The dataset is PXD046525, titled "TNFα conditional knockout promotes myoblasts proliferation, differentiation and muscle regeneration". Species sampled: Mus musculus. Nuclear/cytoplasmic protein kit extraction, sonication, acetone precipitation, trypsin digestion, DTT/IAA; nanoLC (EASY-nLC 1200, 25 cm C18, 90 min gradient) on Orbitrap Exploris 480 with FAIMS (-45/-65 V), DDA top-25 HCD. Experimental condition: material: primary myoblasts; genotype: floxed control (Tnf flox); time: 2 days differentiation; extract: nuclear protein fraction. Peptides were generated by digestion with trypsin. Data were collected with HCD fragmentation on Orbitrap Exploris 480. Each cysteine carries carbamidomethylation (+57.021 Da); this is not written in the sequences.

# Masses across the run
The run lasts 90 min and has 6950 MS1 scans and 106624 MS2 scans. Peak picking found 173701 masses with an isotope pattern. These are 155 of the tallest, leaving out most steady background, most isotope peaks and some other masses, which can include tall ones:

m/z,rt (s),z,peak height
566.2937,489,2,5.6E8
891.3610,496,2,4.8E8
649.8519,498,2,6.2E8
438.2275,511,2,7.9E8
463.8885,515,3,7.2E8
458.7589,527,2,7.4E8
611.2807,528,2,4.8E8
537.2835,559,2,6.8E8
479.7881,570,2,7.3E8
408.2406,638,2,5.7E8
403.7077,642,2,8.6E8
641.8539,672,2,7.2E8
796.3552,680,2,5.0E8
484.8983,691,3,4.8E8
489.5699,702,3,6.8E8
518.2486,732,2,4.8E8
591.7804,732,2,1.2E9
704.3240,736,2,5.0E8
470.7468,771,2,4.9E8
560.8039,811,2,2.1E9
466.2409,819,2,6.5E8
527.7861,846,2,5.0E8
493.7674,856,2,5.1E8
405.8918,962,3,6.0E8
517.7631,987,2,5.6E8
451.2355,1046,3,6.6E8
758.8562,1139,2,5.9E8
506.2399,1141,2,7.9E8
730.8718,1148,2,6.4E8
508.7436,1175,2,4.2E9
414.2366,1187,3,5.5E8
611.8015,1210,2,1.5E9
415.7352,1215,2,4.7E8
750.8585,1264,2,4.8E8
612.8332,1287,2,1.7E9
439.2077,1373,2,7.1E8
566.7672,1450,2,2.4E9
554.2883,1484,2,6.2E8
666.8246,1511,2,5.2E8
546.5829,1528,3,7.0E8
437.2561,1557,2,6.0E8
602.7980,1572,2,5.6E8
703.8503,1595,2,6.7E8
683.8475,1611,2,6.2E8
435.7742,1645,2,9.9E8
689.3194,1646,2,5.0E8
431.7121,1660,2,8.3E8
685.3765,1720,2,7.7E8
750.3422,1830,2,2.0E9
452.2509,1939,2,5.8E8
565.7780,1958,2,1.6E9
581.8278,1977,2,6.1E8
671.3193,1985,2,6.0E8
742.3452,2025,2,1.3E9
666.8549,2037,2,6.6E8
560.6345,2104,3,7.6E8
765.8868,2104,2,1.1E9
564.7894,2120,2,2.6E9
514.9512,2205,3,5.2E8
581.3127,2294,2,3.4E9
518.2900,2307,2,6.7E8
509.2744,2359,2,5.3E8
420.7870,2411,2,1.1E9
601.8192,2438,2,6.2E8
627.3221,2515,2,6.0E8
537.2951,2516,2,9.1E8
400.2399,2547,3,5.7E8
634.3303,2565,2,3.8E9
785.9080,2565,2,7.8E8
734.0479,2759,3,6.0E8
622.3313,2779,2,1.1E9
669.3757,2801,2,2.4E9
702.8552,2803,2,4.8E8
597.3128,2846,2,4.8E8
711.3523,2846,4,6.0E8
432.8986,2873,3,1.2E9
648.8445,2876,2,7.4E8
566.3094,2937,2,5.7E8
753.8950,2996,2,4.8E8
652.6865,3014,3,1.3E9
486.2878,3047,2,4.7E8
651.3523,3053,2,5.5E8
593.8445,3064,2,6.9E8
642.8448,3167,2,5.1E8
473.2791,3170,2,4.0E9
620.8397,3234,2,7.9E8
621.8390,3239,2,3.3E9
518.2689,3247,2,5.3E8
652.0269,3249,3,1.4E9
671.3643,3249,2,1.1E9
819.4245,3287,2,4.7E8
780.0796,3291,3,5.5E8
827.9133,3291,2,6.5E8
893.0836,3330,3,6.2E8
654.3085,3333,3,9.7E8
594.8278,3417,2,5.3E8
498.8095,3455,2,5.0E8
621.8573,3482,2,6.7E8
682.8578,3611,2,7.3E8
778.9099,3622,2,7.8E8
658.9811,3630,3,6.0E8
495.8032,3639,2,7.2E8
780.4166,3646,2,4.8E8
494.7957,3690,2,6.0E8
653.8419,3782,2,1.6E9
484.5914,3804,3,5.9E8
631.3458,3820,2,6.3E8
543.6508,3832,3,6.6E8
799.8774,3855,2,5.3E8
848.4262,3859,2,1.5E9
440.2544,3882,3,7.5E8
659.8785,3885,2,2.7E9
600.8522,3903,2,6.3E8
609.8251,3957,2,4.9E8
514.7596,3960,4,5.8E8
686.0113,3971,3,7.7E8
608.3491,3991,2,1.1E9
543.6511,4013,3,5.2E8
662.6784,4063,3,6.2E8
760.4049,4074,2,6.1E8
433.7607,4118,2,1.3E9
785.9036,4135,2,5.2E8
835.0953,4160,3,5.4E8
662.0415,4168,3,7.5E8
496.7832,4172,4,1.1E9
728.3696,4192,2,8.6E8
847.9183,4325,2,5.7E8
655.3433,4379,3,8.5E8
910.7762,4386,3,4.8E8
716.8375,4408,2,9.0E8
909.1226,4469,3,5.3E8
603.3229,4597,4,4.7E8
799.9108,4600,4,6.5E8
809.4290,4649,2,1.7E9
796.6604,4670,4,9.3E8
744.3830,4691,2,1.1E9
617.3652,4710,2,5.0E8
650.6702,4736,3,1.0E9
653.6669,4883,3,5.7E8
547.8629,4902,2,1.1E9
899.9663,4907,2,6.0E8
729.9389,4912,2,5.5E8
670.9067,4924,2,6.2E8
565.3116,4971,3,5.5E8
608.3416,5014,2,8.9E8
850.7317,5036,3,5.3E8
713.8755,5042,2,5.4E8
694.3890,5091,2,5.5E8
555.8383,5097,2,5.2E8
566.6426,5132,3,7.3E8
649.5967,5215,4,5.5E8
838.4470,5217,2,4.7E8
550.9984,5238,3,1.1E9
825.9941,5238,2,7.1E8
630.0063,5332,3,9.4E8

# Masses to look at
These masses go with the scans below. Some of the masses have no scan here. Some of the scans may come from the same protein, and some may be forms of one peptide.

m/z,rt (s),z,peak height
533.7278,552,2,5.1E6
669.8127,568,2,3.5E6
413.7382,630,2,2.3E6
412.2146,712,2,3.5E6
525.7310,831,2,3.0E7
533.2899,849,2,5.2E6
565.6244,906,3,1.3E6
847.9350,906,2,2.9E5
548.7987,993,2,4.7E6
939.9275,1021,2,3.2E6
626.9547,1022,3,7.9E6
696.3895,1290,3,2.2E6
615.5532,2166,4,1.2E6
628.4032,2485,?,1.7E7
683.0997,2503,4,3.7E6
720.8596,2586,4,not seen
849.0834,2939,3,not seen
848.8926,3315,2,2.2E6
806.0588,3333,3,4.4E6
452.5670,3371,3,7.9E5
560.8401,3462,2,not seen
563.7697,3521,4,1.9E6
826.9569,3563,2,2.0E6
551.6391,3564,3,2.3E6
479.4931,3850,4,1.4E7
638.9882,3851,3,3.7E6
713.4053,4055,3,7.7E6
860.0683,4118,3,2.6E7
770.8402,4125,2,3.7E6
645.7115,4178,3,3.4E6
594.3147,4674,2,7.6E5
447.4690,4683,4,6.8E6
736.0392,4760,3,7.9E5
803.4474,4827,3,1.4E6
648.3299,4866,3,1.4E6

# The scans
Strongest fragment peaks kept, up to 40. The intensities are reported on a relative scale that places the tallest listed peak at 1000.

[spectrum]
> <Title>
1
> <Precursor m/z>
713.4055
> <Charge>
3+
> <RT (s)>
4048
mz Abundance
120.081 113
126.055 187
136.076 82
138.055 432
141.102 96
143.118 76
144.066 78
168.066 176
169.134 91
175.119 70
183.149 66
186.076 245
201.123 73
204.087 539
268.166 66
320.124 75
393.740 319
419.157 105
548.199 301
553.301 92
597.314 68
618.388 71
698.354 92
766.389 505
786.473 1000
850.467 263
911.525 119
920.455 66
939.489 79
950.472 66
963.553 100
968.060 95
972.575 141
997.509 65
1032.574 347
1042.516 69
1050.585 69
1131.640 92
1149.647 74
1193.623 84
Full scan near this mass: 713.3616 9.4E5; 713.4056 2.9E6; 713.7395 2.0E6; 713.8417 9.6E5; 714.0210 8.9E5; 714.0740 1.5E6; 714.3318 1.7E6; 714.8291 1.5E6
Fragment annotation: no assignments
Likeliest peptide: no peptide assigned

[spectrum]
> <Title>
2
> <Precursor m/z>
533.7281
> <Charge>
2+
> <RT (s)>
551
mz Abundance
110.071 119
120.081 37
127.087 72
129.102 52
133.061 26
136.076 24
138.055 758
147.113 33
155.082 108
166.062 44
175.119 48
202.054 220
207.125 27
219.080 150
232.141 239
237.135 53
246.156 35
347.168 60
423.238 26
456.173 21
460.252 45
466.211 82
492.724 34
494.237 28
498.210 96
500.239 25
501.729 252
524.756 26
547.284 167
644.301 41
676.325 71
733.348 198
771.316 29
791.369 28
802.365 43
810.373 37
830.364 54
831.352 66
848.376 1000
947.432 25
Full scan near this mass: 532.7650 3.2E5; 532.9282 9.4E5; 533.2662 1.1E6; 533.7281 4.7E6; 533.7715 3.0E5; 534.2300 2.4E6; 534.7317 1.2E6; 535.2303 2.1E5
Fragment annotation: 175.119 y1 +R; 347.168 y3 +GD; 547.284 y5 +VT; 676.325 y6 +E; 733.348 y7 +G; 456.173 b5-CH4SO; 501.729 parent-CH4SO^2
Likeliest peptide: M[+15.9949]EGGEVTGDR
ID confidence: probable
Other possibilities: none

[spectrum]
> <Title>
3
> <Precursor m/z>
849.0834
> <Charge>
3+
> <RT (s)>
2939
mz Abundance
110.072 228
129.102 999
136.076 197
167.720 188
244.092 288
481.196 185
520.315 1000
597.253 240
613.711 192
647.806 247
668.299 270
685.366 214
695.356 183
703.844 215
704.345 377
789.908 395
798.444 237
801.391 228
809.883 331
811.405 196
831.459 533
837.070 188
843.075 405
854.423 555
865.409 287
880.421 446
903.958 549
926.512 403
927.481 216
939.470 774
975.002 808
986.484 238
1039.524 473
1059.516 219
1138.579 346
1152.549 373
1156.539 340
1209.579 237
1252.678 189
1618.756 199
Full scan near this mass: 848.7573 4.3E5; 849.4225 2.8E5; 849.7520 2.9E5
Fragment annotation: 1156.539 y10; 703.844 y12^2 +LH; 1618.756 y14 +PD; 809.883 y14^2; 1152.549 y19^2; 685.366 b5; 798.444 b6 +I; 927.481 b7 +Q[+0.9840]; 1252.678 b10 +PDL; 695.356 b11^2 +H; 129.102 y1-H2O; 865.409 y15-H2O^2; 1059.516 b18-NH3^2; 843.075 parent-H2O^3; 110.072 imm(H); 136.076 imm(Y)
Likeliest peptide: KIWEQIQ[+0.9840]PDLHTNAECVATYK
ID confidence: possible
Other possibilities: KIWEQIQPDLHTNAECVATYK isolated at M+1 [unlikely]

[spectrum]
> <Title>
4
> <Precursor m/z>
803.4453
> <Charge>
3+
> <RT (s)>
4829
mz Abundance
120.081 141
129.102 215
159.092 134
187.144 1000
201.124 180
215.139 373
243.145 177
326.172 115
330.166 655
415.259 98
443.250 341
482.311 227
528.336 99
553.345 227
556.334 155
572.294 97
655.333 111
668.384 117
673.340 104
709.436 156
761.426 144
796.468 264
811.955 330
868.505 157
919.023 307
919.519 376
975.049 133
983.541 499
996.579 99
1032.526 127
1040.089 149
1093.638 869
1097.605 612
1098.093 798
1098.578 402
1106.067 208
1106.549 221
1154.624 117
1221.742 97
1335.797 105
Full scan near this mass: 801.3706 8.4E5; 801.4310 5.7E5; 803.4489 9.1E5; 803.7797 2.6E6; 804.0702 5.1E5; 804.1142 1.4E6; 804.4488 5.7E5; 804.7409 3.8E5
Fragment annotation: 482.311 y4; 553.345 y5 +A; 709.436 y7 +GV; 796.468 y8 +S; 996.579 y10 +SL; 1093.638 y11 +P; 1221.742 y12 +K; 1335.797 y13 +N; 668.384 y13^2; 761.426 y14^2 +W; 811.955 y15^2 +T; 868.505 y16^2 +L; 919.023 y17^2 +T; 983.541 y18^2 +E; 1040.089 y19^2 +I; 1097.605 y20^2 +D; 215.139 b2 +TL; 330.166 b3 +D; 443.250 b4 +I; 572.294 b5 +E; 673.340 b6 +T; 655.333 b6-H2O; 187.144 a2; 415.259 a4; 201.124 int SL; 243.145 int NK; 159.092 imm(W); 919.519 y17^2 iso1
Likeliest peptide: TLDIETLTWNKPSLSGVAPLPR
ID confidence: confident
Other possibilities: none

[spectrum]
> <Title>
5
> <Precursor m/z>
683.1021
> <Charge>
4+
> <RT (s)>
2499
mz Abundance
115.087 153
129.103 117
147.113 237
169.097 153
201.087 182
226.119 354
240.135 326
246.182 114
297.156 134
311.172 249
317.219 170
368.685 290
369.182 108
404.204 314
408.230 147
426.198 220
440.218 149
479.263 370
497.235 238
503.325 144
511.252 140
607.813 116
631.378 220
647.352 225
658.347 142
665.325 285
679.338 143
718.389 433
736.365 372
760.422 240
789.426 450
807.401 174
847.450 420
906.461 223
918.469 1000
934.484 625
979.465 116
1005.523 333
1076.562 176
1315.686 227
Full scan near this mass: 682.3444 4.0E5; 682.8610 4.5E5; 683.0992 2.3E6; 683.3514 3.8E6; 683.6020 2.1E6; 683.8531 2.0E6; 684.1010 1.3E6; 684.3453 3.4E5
Fragment annotation: 147.113 y1 +K; 246.182 y2 +V; 317.219 y3 +A; 631.378 y6 +QSV; 760.422 y7 +E; 847.450 y8 +S; 934.484 y9 +S; 1005.523 y10 +A; 1076.562 y11 +A; 1315.686 y14 +PAA; 658.347 y14^2; 906.461 y19^2; 169.097 b2 +AP; 240.135 b3 +A; 479.263 b6 +PAA; 647.352 b8 +PA; 718.389 b9 +A; 789.426 b10 +A; 918.469 b11 +E; 129.103 y1-H2O; 201.087 int AE; 226.119 int PQ; 297.156 int PQA; 311.172 int APAA; 426.198 int AEPQ; 440.218 int PAAAE; 497.235 int PQAEA
Likeliest peptide: APAPAAPAAAEPQAEAPAAAASSEQSVAVK
ID confidence: confident
Other possibilities: none

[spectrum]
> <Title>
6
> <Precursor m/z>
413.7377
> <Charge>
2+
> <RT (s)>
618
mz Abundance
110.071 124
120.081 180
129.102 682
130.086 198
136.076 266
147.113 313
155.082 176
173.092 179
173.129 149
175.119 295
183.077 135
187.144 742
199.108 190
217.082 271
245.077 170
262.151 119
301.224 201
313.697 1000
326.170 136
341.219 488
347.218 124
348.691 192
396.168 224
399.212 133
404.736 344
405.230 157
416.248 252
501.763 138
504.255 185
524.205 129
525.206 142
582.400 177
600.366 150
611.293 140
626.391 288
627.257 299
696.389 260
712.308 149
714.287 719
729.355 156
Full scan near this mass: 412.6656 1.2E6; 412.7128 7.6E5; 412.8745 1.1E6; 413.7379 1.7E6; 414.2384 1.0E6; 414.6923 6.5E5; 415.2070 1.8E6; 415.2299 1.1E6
Fragment annotation: 147.113 y1 +K; 341.219 y3 +PP; 582.400 y5 +LK; 245.077 b2 +DE; 129.102 y1-H2O; 130.086 y1-NH3; 347.218 y6-H2O^2; 217.082 a2; 404.736 parent-H2O^2; 405.230 parent-NH3^2
Likeliest peptide: DELKPPK
ID confidence: probable
Other possibilities: none

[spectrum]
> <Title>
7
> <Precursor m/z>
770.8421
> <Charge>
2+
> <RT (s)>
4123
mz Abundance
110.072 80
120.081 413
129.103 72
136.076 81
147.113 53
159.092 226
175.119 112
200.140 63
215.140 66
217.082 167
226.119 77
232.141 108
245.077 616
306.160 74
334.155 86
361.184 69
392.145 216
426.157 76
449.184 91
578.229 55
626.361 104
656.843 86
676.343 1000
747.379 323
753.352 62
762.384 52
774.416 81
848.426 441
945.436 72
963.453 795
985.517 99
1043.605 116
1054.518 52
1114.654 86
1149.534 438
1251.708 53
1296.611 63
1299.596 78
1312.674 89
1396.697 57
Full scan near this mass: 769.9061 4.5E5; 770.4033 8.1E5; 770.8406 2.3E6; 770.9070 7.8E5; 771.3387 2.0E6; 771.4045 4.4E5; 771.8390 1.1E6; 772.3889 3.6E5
Fragment annotation: 175.119 y1 +R; 232.141 y2 +G; 361.184 y3 +E; 676.343 y6 +PAF; 747.379 y7 +A; 848.426 y8 +T; 963.453 y9 +D; 1149.534 y10 +W; 1296.611 y11 +F; 245.077 b2 +DE; 392.145 b3 +F; 578.229 b4 +W; 945.436 y9-H2O; 217.082 a2; 306.160 int FW-CO; 334.155 int FW; 449.184 int FWD; 120.081 imm(F); 159.092 imm(W)
Likeliest peptide: DEFWDTAPAFEGR
ID confidence: confident
Other possibilities: none

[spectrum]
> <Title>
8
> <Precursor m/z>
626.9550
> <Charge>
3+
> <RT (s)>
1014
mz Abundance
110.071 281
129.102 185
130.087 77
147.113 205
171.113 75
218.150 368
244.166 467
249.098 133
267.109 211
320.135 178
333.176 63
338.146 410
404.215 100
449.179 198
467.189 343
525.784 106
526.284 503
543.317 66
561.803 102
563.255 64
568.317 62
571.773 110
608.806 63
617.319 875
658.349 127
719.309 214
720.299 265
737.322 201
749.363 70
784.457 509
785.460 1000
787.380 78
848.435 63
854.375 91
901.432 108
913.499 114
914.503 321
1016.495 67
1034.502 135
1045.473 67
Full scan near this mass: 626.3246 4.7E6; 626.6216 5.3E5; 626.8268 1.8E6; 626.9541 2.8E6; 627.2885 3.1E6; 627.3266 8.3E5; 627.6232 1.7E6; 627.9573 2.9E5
Fragment annotation: 147.113 y1 +K; 244.166 y2 +P; 543.317 y5 +ADI; 658.349 y6 +D; 787.380 y7 +E; 901.432 y8 +N; 1045.473 y10 +GS; 571.773 y11^2 +P; 737.322 b6; 129.102 y1-H2O; 130.087 y1-NH3; 526.284 y5-NH3; 563.255 y11-NH3^2; 249.098 b2-NH3; 719.309 b6-H2O; 720.299 b6-NH3; 110.071 imm(H)
Likeliest peptide: QHLENDPGSNEDADIPK
ID confidence: confident
Other possibilities: none
Further peaks fit a co-eluting peptide: EAHEPLAVADAK (2+), giving 218.150 y2; 333.176 y3; 338.146 b3; 404.215 y4; 467.189 b4; 784.457 y8; 913.499 y9

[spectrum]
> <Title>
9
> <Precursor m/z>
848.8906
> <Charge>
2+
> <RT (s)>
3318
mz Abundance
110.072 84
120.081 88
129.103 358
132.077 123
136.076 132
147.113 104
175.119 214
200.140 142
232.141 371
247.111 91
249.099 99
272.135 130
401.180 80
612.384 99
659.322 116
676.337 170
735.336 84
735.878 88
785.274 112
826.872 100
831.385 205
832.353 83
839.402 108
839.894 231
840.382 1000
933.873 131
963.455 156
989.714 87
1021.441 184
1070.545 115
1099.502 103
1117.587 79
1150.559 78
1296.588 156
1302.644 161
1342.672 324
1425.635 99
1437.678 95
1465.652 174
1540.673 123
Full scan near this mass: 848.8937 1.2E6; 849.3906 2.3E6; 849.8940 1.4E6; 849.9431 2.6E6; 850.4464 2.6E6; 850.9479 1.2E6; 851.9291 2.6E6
Against scan 7, this peptide measures about 156.10 Da heavier. Shared peaks include that scan's y1, y2, y6, y9 and y11. Moved by the same mass: that scan's b2 to 401.180 (b3 here).
Fragment annotation: 175.119 y1 +R; 232.141 y2 +G; 676.337 y6; 963.455 y9 +DTA; 1296.588 y11 +FW; 1425.635 y12 +E; 1540.673 y13 +D; 272.135 b2 +RD; 401.180 b3 +E; 1021.441 b8; 1465.652 b12; 659.322 y6-NH3; 831.385 y8-NH3; 839.894 parent-H2O^2; 840.382 parent-NH3^2; 120.081 imm(F)
Likeliest peptide: RDEFWDTAPAFEGR
ID confidence: confident
Other possibilities: none

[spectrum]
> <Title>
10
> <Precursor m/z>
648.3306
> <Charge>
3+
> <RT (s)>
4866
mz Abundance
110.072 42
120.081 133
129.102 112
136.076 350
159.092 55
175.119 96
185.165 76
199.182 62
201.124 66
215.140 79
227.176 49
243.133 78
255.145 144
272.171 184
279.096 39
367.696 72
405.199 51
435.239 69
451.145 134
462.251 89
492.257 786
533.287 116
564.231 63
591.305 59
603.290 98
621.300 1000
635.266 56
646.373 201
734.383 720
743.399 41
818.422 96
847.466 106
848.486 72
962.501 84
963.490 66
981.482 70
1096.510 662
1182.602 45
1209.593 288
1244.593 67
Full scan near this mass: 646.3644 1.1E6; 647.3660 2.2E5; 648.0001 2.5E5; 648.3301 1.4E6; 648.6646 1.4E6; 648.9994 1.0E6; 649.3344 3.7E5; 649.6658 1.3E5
Fragment annotation: 175.119 y1 +R; 272.171 y2 +P; 435.239 y3 +Y; 492.257 y4 +G; 621.300 y5 +E; 734.383 y6 +L; 367.696 y6^2; 847.466 y7 +I; 962.501 y8 +D; 462.251 b3 +KFW; 533.287 b4 +A; 646.373 b5 +L; 818.422 b7 +N[+0.9840]G; 981.482 b8 +Y; 1096.510 b9 +D; 1209.593 b10 +I; 255.145 y2-NH3; 603.290 y5-H2O; 199.182 int IL-CO; 215.140 int LE-CO; 227.176 int IL; 243.133 int LE; 279.096 int YD; 451.145 int N[+0.9840]GYD; 120.081 imm(F); 136.076 imm(Y); 159.092 imm(W)
Likeliest peptide: KFWALN[+0.9840]GYDILEGYPR
ID confidence: probable
Other possibilities: none

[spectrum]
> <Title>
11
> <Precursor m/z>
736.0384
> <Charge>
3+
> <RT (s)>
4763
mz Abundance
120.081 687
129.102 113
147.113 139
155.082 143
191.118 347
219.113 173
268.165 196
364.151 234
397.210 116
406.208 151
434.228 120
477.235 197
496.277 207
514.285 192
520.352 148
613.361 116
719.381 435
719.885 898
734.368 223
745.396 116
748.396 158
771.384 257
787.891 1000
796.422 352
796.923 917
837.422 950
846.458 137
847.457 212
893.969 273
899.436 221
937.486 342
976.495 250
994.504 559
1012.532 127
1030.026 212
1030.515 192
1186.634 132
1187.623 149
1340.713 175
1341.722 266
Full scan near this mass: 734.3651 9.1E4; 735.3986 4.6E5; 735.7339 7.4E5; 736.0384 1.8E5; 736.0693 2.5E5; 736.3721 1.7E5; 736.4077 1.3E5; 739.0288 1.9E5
Fragment annotation: no assignments
Likeliest peptide: no peptide assigned
Some peaks fit a peptide that may have been co-isolated: VSVLDVPGPPGPIEISNVSAEK (3+), giving 147.113 y1; 514.285 b5; 734.368 y7; 847.457 y8; 976.495 y9; 1186.634 y11; 1340.713 y13

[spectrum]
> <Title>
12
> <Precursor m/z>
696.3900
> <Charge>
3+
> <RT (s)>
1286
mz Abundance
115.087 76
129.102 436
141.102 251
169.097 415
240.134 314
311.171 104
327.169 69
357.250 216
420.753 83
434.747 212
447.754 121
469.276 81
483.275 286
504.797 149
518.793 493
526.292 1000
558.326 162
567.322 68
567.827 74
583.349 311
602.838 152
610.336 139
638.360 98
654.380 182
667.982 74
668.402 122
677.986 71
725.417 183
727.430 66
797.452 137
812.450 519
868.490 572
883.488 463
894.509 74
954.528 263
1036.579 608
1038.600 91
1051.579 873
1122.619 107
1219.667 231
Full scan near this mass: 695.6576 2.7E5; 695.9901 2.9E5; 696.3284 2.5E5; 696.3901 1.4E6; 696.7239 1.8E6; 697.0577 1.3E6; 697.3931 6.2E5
Fragment annotation: 357.250 y3 +PLK; 583.349 y5 +PE; 654.380 y6 +A; 725.417 y7 +A; 812.450 y8 +S; 883.488 y9 +A; 954.528 y10 +A; 1051.579 y11 +P; 526.292 y11^2; 1122.619 y12 +A; 1219.667 y13 +P; 610.336 y13^2; 558.326 b5; 797.452 b8 +PAA; 868.490 b9 +A; 434.747 b9^2; 483.275 b10^2 +P; 1036.579 b11 +A; 518.793 b11^2; 567.322 b12^2 +P; 602.838 b13^2 +A; 638.360 b14^2 +A; 129.102 y1-H2O; 240.134 b2-H2O; 141.102 int PA-CO; 169.097 int PA; 311.171 int PAAA; 327.169 int PAAS; 567.827 b12^2 iso1
Likeliest peptide: KETAKPAAAPAPAASAAPEPLK
ID confidence: confident
Other possibilities: none

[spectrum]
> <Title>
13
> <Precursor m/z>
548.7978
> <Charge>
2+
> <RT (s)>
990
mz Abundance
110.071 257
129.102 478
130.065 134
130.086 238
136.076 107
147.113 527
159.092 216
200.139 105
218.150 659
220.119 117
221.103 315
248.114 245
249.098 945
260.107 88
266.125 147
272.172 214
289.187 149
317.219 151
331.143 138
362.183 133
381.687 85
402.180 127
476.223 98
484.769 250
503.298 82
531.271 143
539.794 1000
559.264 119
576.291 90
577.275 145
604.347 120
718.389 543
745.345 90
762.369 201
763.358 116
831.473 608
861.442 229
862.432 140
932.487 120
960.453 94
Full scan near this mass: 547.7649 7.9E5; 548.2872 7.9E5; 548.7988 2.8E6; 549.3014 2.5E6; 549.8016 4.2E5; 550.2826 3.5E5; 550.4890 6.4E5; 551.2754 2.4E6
Fragment annotation: 147.113 y1 +K; 218.150 y2 +A; 317.219 y3 +V; 503.298 y4 +W; 604.347 y5 +T; 718.389 y6 +N; 831.473 y7 +I; 484.769 y8^2 +H; 266.125 b2 +QH; 129.102 y1-H2O; 130.086 y1-NH3; 200.139 y2-H2O; 248.114 b2-H2O; 249.098 b2-NH3; 362.183 b3-NH3; 476.223 b4-NH3; 576.291 b5-H2O; 577.275 b5-NH3; 762.369 b6-H2O; 763.358 b6-NH3; 381.687 b6-H2O^2; 861.442 b7-H2O; 539.794 parent-H2O^2; 402.180 int NTW; 110.071 imm(H); 159.092 imm(W)
Likeliest peptide: QHINTWVAK
ID confidence: confident
Other possibilities: none

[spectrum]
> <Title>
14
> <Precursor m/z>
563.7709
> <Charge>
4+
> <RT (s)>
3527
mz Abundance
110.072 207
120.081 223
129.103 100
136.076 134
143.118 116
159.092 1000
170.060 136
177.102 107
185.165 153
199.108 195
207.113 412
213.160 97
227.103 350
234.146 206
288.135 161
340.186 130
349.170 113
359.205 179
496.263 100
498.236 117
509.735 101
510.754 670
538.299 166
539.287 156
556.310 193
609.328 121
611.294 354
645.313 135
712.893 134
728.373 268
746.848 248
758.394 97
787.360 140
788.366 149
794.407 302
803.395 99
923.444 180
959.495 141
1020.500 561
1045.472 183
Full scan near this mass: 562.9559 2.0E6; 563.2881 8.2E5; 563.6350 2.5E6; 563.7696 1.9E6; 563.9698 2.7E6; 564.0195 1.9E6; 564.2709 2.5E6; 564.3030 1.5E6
Fragment annotation: 359.205 y3 +PSR; 496.263 y4 +H; 788.366 y6 +YE; 1045.472 y9 +DAA; 746.848 y13^2; 498.236 y13^3; 803.395 y14^2 +L; 611.294 y16^3 +PE; 207.113 a2; 340.186 int PEL; 110.072 imm(H); 120.081 imm(F); 136.076 imm(Y); 159.092 imm(W)
Likeliest peptide: SFWPELPNHVDAAYEHPSR
ID confidence: probable
Other possibilities: none

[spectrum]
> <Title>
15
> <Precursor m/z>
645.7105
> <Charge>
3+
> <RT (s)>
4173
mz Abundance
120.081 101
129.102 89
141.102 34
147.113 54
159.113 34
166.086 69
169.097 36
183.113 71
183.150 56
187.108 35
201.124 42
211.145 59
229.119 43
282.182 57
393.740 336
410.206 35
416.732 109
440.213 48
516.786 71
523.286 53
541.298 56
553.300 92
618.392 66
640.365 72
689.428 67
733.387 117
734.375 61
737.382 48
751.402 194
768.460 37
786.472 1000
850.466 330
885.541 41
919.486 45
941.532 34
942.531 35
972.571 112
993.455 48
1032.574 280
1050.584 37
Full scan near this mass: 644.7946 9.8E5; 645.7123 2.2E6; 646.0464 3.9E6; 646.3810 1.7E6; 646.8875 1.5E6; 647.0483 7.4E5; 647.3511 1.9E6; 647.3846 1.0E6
Fragment annotation: 147.113 y1 +K; 618.392 y6; 689.428 y7 +A; 786.472 y8 +P; 393.740 y8^2; 885.541 y9 +V; 972.571 y10 +S; 211.145 b2 +IP; 553.300 b6; 751.402 b8 +PT; 850.466 b9 +V; 1050.584 b11 +LS; 129.102 y1-H2O; 768.460 y8-H2O; 733.387 b8-H2O; 1032.574 b11-H2O; 183.150 a2; 141.102 int AP-CO; 159.113 int SV-CO; 169.097 int AP; 183.113 int TV-H2O; 187.108 int SV; 201.124 int TV; 440.213 int PPSSA; 541.298 int PAGTTI
Likeliest peptide: IPPSSAPTVLSVPAGTTIVK
ID confidence: confident
Other possibilities: none

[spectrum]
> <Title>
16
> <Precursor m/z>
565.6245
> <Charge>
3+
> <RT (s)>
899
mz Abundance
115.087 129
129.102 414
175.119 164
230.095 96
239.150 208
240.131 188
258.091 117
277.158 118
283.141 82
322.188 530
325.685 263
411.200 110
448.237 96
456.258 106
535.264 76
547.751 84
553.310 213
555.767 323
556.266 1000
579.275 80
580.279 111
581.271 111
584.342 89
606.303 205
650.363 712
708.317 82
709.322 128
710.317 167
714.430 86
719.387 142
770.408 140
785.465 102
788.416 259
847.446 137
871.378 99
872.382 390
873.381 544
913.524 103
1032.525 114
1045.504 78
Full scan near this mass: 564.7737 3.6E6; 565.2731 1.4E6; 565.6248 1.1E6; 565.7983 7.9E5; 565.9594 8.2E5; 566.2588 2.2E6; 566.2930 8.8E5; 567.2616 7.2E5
Fragment annotation: 175.119 y1 +R; 456.258 y4 +PSP; 553.310 y5 +P; 277.158 y5^2; 650.363 y6 +P; 325.685 y6^2; 788.416 b7; 1045.504 b9 +PC; 770.408 b7-H2O
Likeliest peptide: KTQVTETPCPPPSPR
ID confidence: probable
Other possibilities: none
Further peaks fit a co-eluting peptide: QKYEMLCR (2+), giving 448.237 y3; 579.275 y4; 708.317 y5; 871.378 y6

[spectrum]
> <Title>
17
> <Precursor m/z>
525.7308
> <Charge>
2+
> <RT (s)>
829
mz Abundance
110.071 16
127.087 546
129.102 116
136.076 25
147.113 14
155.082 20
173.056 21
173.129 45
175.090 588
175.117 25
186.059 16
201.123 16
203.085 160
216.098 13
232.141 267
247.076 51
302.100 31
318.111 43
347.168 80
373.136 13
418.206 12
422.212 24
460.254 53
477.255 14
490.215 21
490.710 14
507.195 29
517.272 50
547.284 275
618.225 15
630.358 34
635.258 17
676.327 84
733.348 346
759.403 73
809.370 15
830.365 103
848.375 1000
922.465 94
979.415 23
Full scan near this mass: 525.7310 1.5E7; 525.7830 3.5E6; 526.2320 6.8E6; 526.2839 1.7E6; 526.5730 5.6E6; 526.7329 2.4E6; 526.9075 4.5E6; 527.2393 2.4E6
Relative to scan 2, this peptide measures about 15.99 Da lighter. The peaks in common include scan 2's y1, y3, y5, y6 and y7.
Fragment annotation: 175.117 y1 +R; 347.168 y3 +GD; 547.284 y5 +VT; 676.327 y6 +E; 733.348 y7 +G; 318.111 b3 +MEG
Likeliest peptide: MEGGEVTGDR
ID confidence: confident
Other possibilities: none
Further peaks fit a co-eluting peptide: KYEIVADGR (2+), giving 232.141 y2; 418.206 y4; 517.272 y5; 630.358 y6; 759.403 y7; 922.465 y8

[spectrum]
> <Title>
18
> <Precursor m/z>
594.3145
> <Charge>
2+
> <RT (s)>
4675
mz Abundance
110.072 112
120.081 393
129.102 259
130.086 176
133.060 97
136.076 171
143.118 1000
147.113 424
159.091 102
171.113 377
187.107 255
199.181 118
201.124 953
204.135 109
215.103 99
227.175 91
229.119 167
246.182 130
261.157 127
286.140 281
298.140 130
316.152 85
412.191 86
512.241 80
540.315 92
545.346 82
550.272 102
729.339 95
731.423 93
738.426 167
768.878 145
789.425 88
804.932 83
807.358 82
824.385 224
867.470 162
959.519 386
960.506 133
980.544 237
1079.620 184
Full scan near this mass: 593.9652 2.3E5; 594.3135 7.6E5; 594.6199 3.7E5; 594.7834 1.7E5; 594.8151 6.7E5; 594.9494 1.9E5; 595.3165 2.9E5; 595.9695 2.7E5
Fragment annotation: 147.113 y1 +K; 246.182 y2 +V; 545.346 y4 +WI; 731.423 y5 +W; 959.519 y7 +NN; 229.119 b2 +DI; 129.102 y1-H2O; 130.086 y1-NH3; 201.124 a2; 159.091 imm(W)
Likeliest peptide: DINNWWIVK
ID confidence: confident
Other possibilities: none
Further peaks fit a co-eluting peptide: GLDVDSLVIEHIQVNK (3+), giving 171.113 b2; 261.157 y2; 286.140 b3; 738.426 y6; 867.470 y7; 1079.620 y9

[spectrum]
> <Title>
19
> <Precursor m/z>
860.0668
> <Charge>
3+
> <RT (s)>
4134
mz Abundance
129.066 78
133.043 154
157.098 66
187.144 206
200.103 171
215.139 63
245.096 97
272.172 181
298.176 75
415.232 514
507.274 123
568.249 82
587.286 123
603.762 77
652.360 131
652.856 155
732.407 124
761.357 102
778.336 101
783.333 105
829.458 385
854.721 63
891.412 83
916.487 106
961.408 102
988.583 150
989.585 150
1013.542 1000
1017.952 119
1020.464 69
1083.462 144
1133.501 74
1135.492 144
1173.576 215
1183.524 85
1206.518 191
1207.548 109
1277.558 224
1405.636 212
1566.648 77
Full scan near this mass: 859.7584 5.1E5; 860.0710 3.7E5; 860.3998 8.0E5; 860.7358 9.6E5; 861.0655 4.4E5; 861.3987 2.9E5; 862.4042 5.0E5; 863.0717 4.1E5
Fragment annotation: 272.172 y2 +PR; 732.407 y6; 829.458 y7 +P; 415.232 y7^2; 916.487 y8 +S; 1013.542 y9 +P; 507.274 y9^2; 1173.576 y10 +C; 587.286 y10^2; 778.336 b6; 891.412 b7 +L; 1020.464 b8 +E; 1135.492 b9 +D; 568.249 b9^2; 1206.518 b10 +A; 603.762 b10^2; 1277.558 b11 +A; 1405.636 b12 +Q; 783.333 b13^2 +C; 200.103 int AQ; 133.043 imm(C(cam))
Likeliest peptide: GIFCHYLEDAAQCPSPPSYIPR
ID confidence: confident
Other possibilities: none

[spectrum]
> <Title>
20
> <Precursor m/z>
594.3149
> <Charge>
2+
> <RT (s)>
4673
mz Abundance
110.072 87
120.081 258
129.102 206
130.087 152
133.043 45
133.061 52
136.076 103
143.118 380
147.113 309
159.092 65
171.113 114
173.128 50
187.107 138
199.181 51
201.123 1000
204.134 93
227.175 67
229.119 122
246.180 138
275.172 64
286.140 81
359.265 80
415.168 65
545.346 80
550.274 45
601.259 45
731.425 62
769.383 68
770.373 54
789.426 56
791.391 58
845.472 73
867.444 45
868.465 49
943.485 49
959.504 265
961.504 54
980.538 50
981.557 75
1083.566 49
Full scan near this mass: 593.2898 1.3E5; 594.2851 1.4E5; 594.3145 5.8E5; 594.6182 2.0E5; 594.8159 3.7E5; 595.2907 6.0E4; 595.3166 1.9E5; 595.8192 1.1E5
Same precursor as scan 18 and at about the same time. Recurring here: that scan's b2, y1, y2, y4, y5 and y7.
Fragment annotation: 147.113 y1 +K; 246.180 y2 +V; 359.265 y3 +I; 545.346 y4 +W; 731.425 y5 +W; 845.472 y6 +N; 959.504 y7 +N; 229.119 b2 +DI; 129.102 y1-H2O; 130.087 y1-NH3; 201.123 a2; 159.092 imm(W)
Likeliest peptide: DINNWWIVK
ID confidence: confident
Other possibilities: none

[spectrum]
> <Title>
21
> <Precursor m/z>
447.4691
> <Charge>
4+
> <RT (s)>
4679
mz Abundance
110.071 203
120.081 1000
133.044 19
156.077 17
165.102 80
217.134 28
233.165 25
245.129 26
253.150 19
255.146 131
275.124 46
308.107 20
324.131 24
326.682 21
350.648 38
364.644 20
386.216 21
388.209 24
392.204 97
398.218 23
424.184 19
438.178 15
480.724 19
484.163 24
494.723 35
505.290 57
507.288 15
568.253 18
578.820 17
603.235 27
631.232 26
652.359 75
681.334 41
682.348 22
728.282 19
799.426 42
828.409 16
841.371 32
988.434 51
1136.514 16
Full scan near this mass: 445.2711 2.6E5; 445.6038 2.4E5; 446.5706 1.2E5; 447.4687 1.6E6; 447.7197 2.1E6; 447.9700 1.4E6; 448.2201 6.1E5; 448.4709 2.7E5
Fragment annotation: 255.146 y2 +HV; 392.204 y3 +H; 505.290 y4 +I; 253.150 y4^2; 652.359 y5 +F; 326.682 y5^2; 799.426 y6 +F; 578.820 y9^2 +PFL; 386.216 y9^3; 308.107 b2 +FC; 631.232 b5 +ADH; 728.282 b6 +P; 364.644 b6^2; 438.178 b7^2 +F; 988.434 b8 +L; 494.723 b8^2; 568.253 b9^2 +F; 603.235 a5; 217.134 int PF-CO; 245.129 int PF; 275.124 int HH; 324.131 int ADH; 388.209 int IHH; 398.218 int FIH; 484.163 int CADH; 110.071 imm(H); 120.081 imm(F); 133.044 imm(C(cam))
Likeliest peptide: FCADHPFLFFIHHV
ID confidence: confident
Other possibilities: none

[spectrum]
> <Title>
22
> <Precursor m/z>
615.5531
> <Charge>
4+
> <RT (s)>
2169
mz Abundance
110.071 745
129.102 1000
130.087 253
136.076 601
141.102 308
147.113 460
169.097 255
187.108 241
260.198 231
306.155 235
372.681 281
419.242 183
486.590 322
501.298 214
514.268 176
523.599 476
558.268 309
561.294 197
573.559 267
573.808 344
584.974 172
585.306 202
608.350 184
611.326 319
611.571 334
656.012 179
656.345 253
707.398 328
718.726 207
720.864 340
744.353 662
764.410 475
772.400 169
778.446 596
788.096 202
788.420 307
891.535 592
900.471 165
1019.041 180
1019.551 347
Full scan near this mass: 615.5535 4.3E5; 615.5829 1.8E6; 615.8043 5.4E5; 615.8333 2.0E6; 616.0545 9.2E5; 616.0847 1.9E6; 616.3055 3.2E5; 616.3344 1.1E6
Fragment annotation: 147.113 y1 +K; 744.353 b7; 372.681 b7^2; 129.102 y1-H2O; 130.087 y1-NH3; 187.108 a2; 110.071 imm(H)
Likeliest peptide: DVDKGTQHSDMFLLKPAEGGEGK
ID confidence: possible
Other possibilities: none

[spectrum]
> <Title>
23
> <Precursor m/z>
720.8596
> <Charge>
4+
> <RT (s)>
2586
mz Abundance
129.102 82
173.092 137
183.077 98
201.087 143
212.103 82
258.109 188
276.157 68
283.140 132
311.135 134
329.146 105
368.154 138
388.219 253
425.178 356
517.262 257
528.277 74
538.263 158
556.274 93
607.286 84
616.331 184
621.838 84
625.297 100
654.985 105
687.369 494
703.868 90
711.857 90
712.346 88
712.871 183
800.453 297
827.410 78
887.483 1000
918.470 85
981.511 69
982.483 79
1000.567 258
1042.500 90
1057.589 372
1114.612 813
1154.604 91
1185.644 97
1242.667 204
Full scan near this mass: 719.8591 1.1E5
Fragment annotation: 276.157 y2 +KE; 918.470 b11
Likeliest peptide: APAPAAPAAAEPQAEAPAAAASSEQSVAVKE with a sodium ion in place of a proton (+21.982 Da) (unlocalised)
ID confidence: unlikely
Other possibilities: none

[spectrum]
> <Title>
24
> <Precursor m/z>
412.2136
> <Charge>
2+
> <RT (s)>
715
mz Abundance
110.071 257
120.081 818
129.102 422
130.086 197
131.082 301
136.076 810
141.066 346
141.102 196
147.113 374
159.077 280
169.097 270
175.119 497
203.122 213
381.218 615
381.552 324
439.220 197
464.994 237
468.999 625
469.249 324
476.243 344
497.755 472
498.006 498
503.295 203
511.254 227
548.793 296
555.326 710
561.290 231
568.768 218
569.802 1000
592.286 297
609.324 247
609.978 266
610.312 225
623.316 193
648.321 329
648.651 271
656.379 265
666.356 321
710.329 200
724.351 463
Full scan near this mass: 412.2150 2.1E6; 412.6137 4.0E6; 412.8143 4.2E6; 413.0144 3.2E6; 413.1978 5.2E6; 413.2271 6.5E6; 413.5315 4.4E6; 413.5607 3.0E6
Fragment annotation: 147.113 y1 +K; 439.220 y3 +YE; 609.324 y5 +AV; 724.351 y6 +D; 129.102 y1-H2O; 130.086 y1-NH3; 592.286 y5-NH3; 136.076 imm(Y)
Likeliest peptide: VDAVYEK
ID confidence: confident
Other possibilities: none

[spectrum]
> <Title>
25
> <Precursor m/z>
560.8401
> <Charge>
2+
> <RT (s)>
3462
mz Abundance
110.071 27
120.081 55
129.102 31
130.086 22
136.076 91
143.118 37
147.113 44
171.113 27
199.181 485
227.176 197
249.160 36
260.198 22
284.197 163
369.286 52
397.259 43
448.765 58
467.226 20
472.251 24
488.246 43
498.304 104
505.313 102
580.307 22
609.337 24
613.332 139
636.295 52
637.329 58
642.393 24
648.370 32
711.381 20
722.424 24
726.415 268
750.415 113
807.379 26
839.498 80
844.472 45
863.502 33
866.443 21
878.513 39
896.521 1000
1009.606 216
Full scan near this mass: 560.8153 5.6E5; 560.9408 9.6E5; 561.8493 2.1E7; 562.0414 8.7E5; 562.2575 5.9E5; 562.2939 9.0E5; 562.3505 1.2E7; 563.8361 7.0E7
Fragment annotation: no assignments
Likeliest peptide: no peptide assigned

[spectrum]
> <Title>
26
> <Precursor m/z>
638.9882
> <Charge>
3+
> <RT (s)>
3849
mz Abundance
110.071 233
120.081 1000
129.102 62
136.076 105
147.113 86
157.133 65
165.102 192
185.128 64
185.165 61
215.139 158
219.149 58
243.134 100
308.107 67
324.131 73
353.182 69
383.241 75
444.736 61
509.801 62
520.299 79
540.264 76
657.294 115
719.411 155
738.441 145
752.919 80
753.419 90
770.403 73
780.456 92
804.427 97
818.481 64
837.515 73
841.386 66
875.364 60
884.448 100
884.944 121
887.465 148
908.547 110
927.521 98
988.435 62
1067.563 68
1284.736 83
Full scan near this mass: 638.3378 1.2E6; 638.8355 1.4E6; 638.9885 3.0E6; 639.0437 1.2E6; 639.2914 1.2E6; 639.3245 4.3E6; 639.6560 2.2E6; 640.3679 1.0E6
Against scan 21, the neutral mass is about 128.10 Da heavier. Recurring here: that scan's b2 and b8. Shifted by that mass: scan 21's y2 to 383.241 (y3 here), y3 to 520.299 (y4 here), y5 to 780.456 (y6 here), y6 to 927.521 (y7 here).
Fragment annotation: 147.113 y1 +K; 383.241 y3 +HV; 520.299 y4 +H; 780.456 y6 +FI; 927.521 y7 +F; 1284.736 y10 +PFL; 804.427 y13^2 +ADH; 884.448 y14^2 +C; 308.107 b2 +FC; 988.435 b8; 129.102 y1-H2O; 324.131 int ADH; 110.071 imm(H); 120.081 imm(F); 884.944 y14^2 iso1
Likeliest peptide: FCADHPFLFFIHHVK
ID confidence: confident
Other possibilities: none

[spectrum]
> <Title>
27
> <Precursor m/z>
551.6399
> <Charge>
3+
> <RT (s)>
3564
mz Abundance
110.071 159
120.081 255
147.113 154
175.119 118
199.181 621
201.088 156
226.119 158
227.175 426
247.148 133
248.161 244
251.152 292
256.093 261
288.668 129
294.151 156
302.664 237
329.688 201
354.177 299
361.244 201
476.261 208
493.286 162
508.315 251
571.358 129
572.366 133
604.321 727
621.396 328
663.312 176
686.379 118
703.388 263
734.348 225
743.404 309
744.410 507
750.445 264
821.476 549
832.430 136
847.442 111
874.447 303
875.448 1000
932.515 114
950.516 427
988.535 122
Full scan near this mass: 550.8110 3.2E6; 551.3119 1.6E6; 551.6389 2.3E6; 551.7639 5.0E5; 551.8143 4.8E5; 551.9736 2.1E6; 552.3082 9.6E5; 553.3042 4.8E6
Fragment annotation: 147.113 y1 +K; 248.161 y2 +T; 361.244 y3 +L; 508.315 y4 +F; 621.396 y5 +L; 750.445 y6 +E; 821.476 y7 +A; 950.516 y8 +E; 251.152 b2 +LH; 476.261 b4 +PQ; 604.321 b5 +Q; 302.664 b5^2; 703.388 b6 +V; 832.430 b7 +E; 932.515 y8-H2O; 294.151 b5-NH3^2; 201.088 int EA; 226.119 int PQ; 354.177 int PQQ; 110.071 imm(H); 120.081 imm(F)
Likeliest peptide: LHPQQVEAELFLTK
ID confidence: confident
Other possibilities: none
Further peaks fit a co-eluting peptide: LLMGDLSPVR (2+), giving 175.119 y1; 227.175 b2; 571.358 y5; 686.379 y6; 743.404 y7; 874.447 y8

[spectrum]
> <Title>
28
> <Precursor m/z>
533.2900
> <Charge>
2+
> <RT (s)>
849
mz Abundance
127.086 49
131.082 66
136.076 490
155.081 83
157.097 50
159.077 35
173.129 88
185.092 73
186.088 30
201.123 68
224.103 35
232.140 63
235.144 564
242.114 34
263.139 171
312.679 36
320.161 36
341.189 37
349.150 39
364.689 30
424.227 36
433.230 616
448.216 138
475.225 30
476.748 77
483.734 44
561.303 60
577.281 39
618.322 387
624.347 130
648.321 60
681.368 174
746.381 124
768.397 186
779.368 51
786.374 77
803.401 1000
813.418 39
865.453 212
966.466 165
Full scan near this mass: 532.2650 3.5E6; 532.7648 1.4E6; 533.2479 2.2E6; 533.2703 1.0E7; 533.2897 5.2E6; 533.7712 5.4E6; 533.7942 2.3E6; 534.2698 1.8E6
Fragment annotation: 624.347 y6; 312.679 y6^2; 681.368 y7 +G; 341.189 y7^2; 768.397 y8 +S; 865.453 y9 +P; 433.230 y9^2; 476.748 y10^2 +S; 201.123 b2 +LS; 173.129 a2; 224.103 int PSG-H2O; 242.114 int PSG
Likeliest peptide: LSPSGPGPTPR
ID confidence: confident
Other possibilities: none
Further peaks fit a co-eluting peptide: VYGQGLSEGR (2+), giving 232.140 y2; 263.139 b2; 320.161 b3; 448.216 b4; 561.303 y5; 618.322 b6; 746.381 y7; 803.401 y8; 966.466 y9

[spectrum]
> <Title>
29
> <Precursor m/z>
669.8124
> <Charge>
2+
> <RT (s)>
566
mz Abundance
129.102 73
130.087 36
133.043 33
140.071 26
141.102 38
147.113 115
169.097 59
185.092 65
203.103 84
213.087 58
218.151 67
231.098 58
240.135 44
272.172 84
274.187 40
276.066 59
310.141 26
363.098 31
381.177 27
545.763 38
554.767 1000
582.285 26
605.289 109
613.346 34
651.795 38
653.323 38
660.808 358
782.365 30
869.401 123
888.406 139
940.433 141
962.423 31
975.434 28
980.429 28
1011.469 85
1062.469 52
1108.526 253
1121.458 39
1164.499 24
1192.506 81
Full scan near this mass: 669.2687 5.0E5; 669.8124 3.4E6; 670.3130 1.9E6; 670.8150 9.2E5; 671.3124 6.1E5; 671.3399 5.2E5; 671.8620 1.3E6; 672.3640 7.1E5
Fragment annotation: no assignments
Likeliest peptide: unidentified

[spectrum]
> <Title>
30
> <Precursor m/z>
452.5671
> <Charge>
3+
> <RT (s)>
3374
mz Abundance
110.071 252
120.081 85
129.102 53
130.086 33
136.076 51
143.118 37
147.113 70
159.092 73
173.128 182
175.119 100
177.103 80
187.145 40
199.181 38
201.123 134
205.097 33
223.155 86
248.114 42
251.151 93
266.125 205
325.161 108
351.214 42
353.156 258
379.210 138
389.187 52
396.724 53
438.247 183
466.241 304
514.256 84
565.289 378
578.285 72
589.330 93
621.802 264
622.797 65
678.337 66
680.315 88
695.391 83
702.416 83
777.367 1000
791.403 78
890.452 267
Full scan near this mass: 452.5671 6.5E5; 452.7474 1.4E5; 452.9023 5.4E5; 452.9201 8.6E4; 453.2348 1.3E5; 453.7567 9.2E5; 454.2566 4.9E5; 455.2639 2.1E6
Fragment annotation: 175.119 y1 +R; 379.210 y3 +GF; 565.289 y4 +W; 680.315 y5 +D; 777.367 y6 +P; 389.187 y6^2; 890.452 y7 +L; 514.256 y8^2 +H; 578.285 y10^2 +GA; 621.802 y11^2 +S; 201.123 b2 +LS; 466.241 b5 +GAH; 791.403 b8 +LPD; 173.128 a2; 438.247 a5; 177.103 int GF-CO; 205.097 int GF; 223.155 int HL-CO; 251.151 int HL; 266.125 int GAH; 353.156 int SGAH; 110.071 imm(H); 120.081 imm(F); 159.092 imm(W)
Likeliest peptide: LSGAHLPDWGFR
ID confidence: confident
Other possibilities: none

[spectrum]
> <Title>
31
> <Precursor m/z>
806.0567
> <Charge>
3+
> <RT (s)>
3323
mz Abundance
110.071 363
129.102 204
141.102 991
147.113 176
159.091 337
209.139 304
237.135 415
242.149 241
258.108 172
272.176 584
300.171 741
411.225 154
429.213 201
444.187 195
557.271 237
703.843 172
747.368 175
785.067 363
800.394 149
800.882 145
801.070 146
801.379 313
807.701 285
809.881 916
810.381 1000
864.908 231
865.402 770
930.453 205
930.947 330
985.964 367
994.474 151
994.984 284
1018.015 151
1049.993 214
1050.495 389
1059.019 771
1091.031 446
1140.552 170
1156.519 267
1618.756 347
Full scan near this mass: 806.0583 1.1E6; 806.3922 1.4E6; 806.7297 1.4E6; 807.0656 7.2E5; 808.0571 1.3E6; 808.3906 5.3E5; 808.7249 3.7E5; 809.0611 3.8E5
Fragment annotation: 147.113 y1 +K; 411.225 y3 +TY; 1156.519 y10; 703.843 y12^2 +LH; 1618.756 y14 +PD; 809.881 y14^2; 930.453 y16^2 +IQ; 994.474 y17^2 +Q; 300.171 b2 +IW; 429.213 b3 +E; 557.271 b4 +Q; 129.102 y1-H2O; 800.882 y14-H2O^2; 864.908 y15-H2O^2; 865.402 y15-NH3^2; 985.964 y17-NH3^2; 1049.993 y18-H2O^2; 1050.495 y18-NH3^2; 272.176 a2; 242.149 int QI; 258.108 int EQ; 444.187 int WEQ; 110.071 imm(H); 159.091 imm(W); 810.381 y14^2 iso1; 930.947 y16^2 iso1
Likeliest peptide: IWEQIQPDLHTNAECVATYK
ID confidence: probable
Other possibilities: none

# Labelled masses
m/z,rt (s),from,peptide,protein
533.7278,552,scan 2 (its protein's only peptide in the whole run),M[+15.9949]EGGEVTGDR,Rrp36 (rests on one peptide)
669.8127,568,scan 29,not assigned,-
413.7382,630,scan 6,DELKPPK,Nfyc
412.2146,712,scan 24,VDAVYEK,Mmp13
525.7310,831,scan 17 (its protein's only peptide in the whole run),MEGGEVTGDR,Rrp36 (rests on one peptide)
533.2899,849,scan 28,LSPSGPGPTPR,a variant or close relative of Klhdc4
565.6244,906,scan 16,KTQVTETPCPPPSPR,Klhdc4
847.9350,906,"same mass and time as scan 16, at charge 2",KTQVTETPCPPPSPR,Klhdc4
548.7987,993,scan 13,QHINTWVAK,Serpinb6
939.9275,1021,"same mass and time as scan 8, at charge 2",QHLENDPGSNEDADIPK,Txnl1
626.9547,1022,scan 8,QHLENDPGSNEDADIPK,Txnl1
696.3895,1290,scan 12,KETAKPAAAPAPAASAAPEPLK,Myl4
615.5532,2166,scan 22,DVDKGTQHSDMFLLKPAEGGEGK (uncertain),"Klhdc4, if the peptide is right"
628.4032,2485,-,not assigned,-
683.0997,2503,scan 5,APAPAAPAAAEPQAEAPAAAASSEQSVAVK,Basp1
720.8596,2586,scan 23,"APAPAAPAAAEPQAEAPAAAASSEQSVAVKE plus a sodium ion in place of a proton (+21.982 Da), site not determined (only a guess)","Basp1, if the peptide is right"
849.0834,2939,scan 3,KIWEQIQ[+0.9840]PDLHTNAECVATYK (uncertain),"Aimp1, if the peptide is right"
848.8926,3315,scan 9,RDEFWDTAPAFEGR,Ubtd2 (or a close relative)
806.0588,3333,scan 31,IWEQIQPDLHTNAECVATYK,Aimp1
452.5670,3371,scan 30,LSGAHLPDWGFR,Pomt1
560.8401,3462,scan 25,not assigned,-
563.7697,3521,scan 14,SFWPELPNHVDAAYEHPSR,Mmp13
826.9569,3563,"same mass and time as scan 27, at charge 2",LHPQQVEAELFLTK,Mmp13
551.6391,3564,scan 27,LHPQQVEAELFLTK,Mmp13
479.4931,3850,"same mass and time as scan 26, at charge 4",FCADHPFLFFIHHVK,Serpinb6
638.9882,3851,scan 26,FCADHPFLFFIHHVK,Serpinb6
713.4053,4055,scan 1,not assigned,-
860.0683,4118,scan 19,GIFCHYLEDAAQCPSPPSYIPR,Ugt1a7
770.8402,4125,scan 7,DEFWDTAPAFEGR,Ubtd2 (or a close relative)
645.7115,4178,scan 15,IPPSSAPTVLSVPAGTTIVK,Hcfc1
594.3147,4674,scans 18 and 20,DINNWWIVK,Pomt1
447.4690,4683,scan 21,FCADHPFLFFIHHV,Serpinb6
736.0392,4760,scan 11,not assigned,-
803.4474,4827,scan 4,TLDIETLTWNKPSLSGVAPLPR,Hcfc1
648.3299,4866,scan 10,KFWALN[+0.9840]GYDILEGYPR,Mmp13

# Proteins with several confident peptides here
- Scans 4 and 15: 2 peptides of Host cell factor 1 (Hcfc1, Q61191). These scans cover residues 234-255 and 559-578 of its 2045 residues.
- Scans 7 and 9: 2 peptides of Ubiquitin domain-containing protein 2 (Ubtd2, Q6PGH0). These scans cover residues 54-67 of its 234 residues. Each could also come from a close relative.
- Scans 10, 14, 24 and 27: 4 peptides of Collagenase 3 (Mmp13, P33435). These scans cover residues 312-344, 354-369 and 432-438 of its 472 residues.
- Scans 13, 21 and 26: 3 peptides of Serpin B6 (Serpinb6, Q60854). These scans cover residues 134-142 and 351-365 of its 378 residues.
- Scans 16 and 28: 2 peptides of Kelch domain-containing protein 4 (Klhdc4, Q921I2) or of its close relatives. Scan 22 may belong here too.
- Scans 18, 20 and 30: 2 peptides of Protein O-mannosyl-transferase 1 (Pomt1, Q8R2R1). These scans cover residues 371-379 and 478-489 of its 746 residues.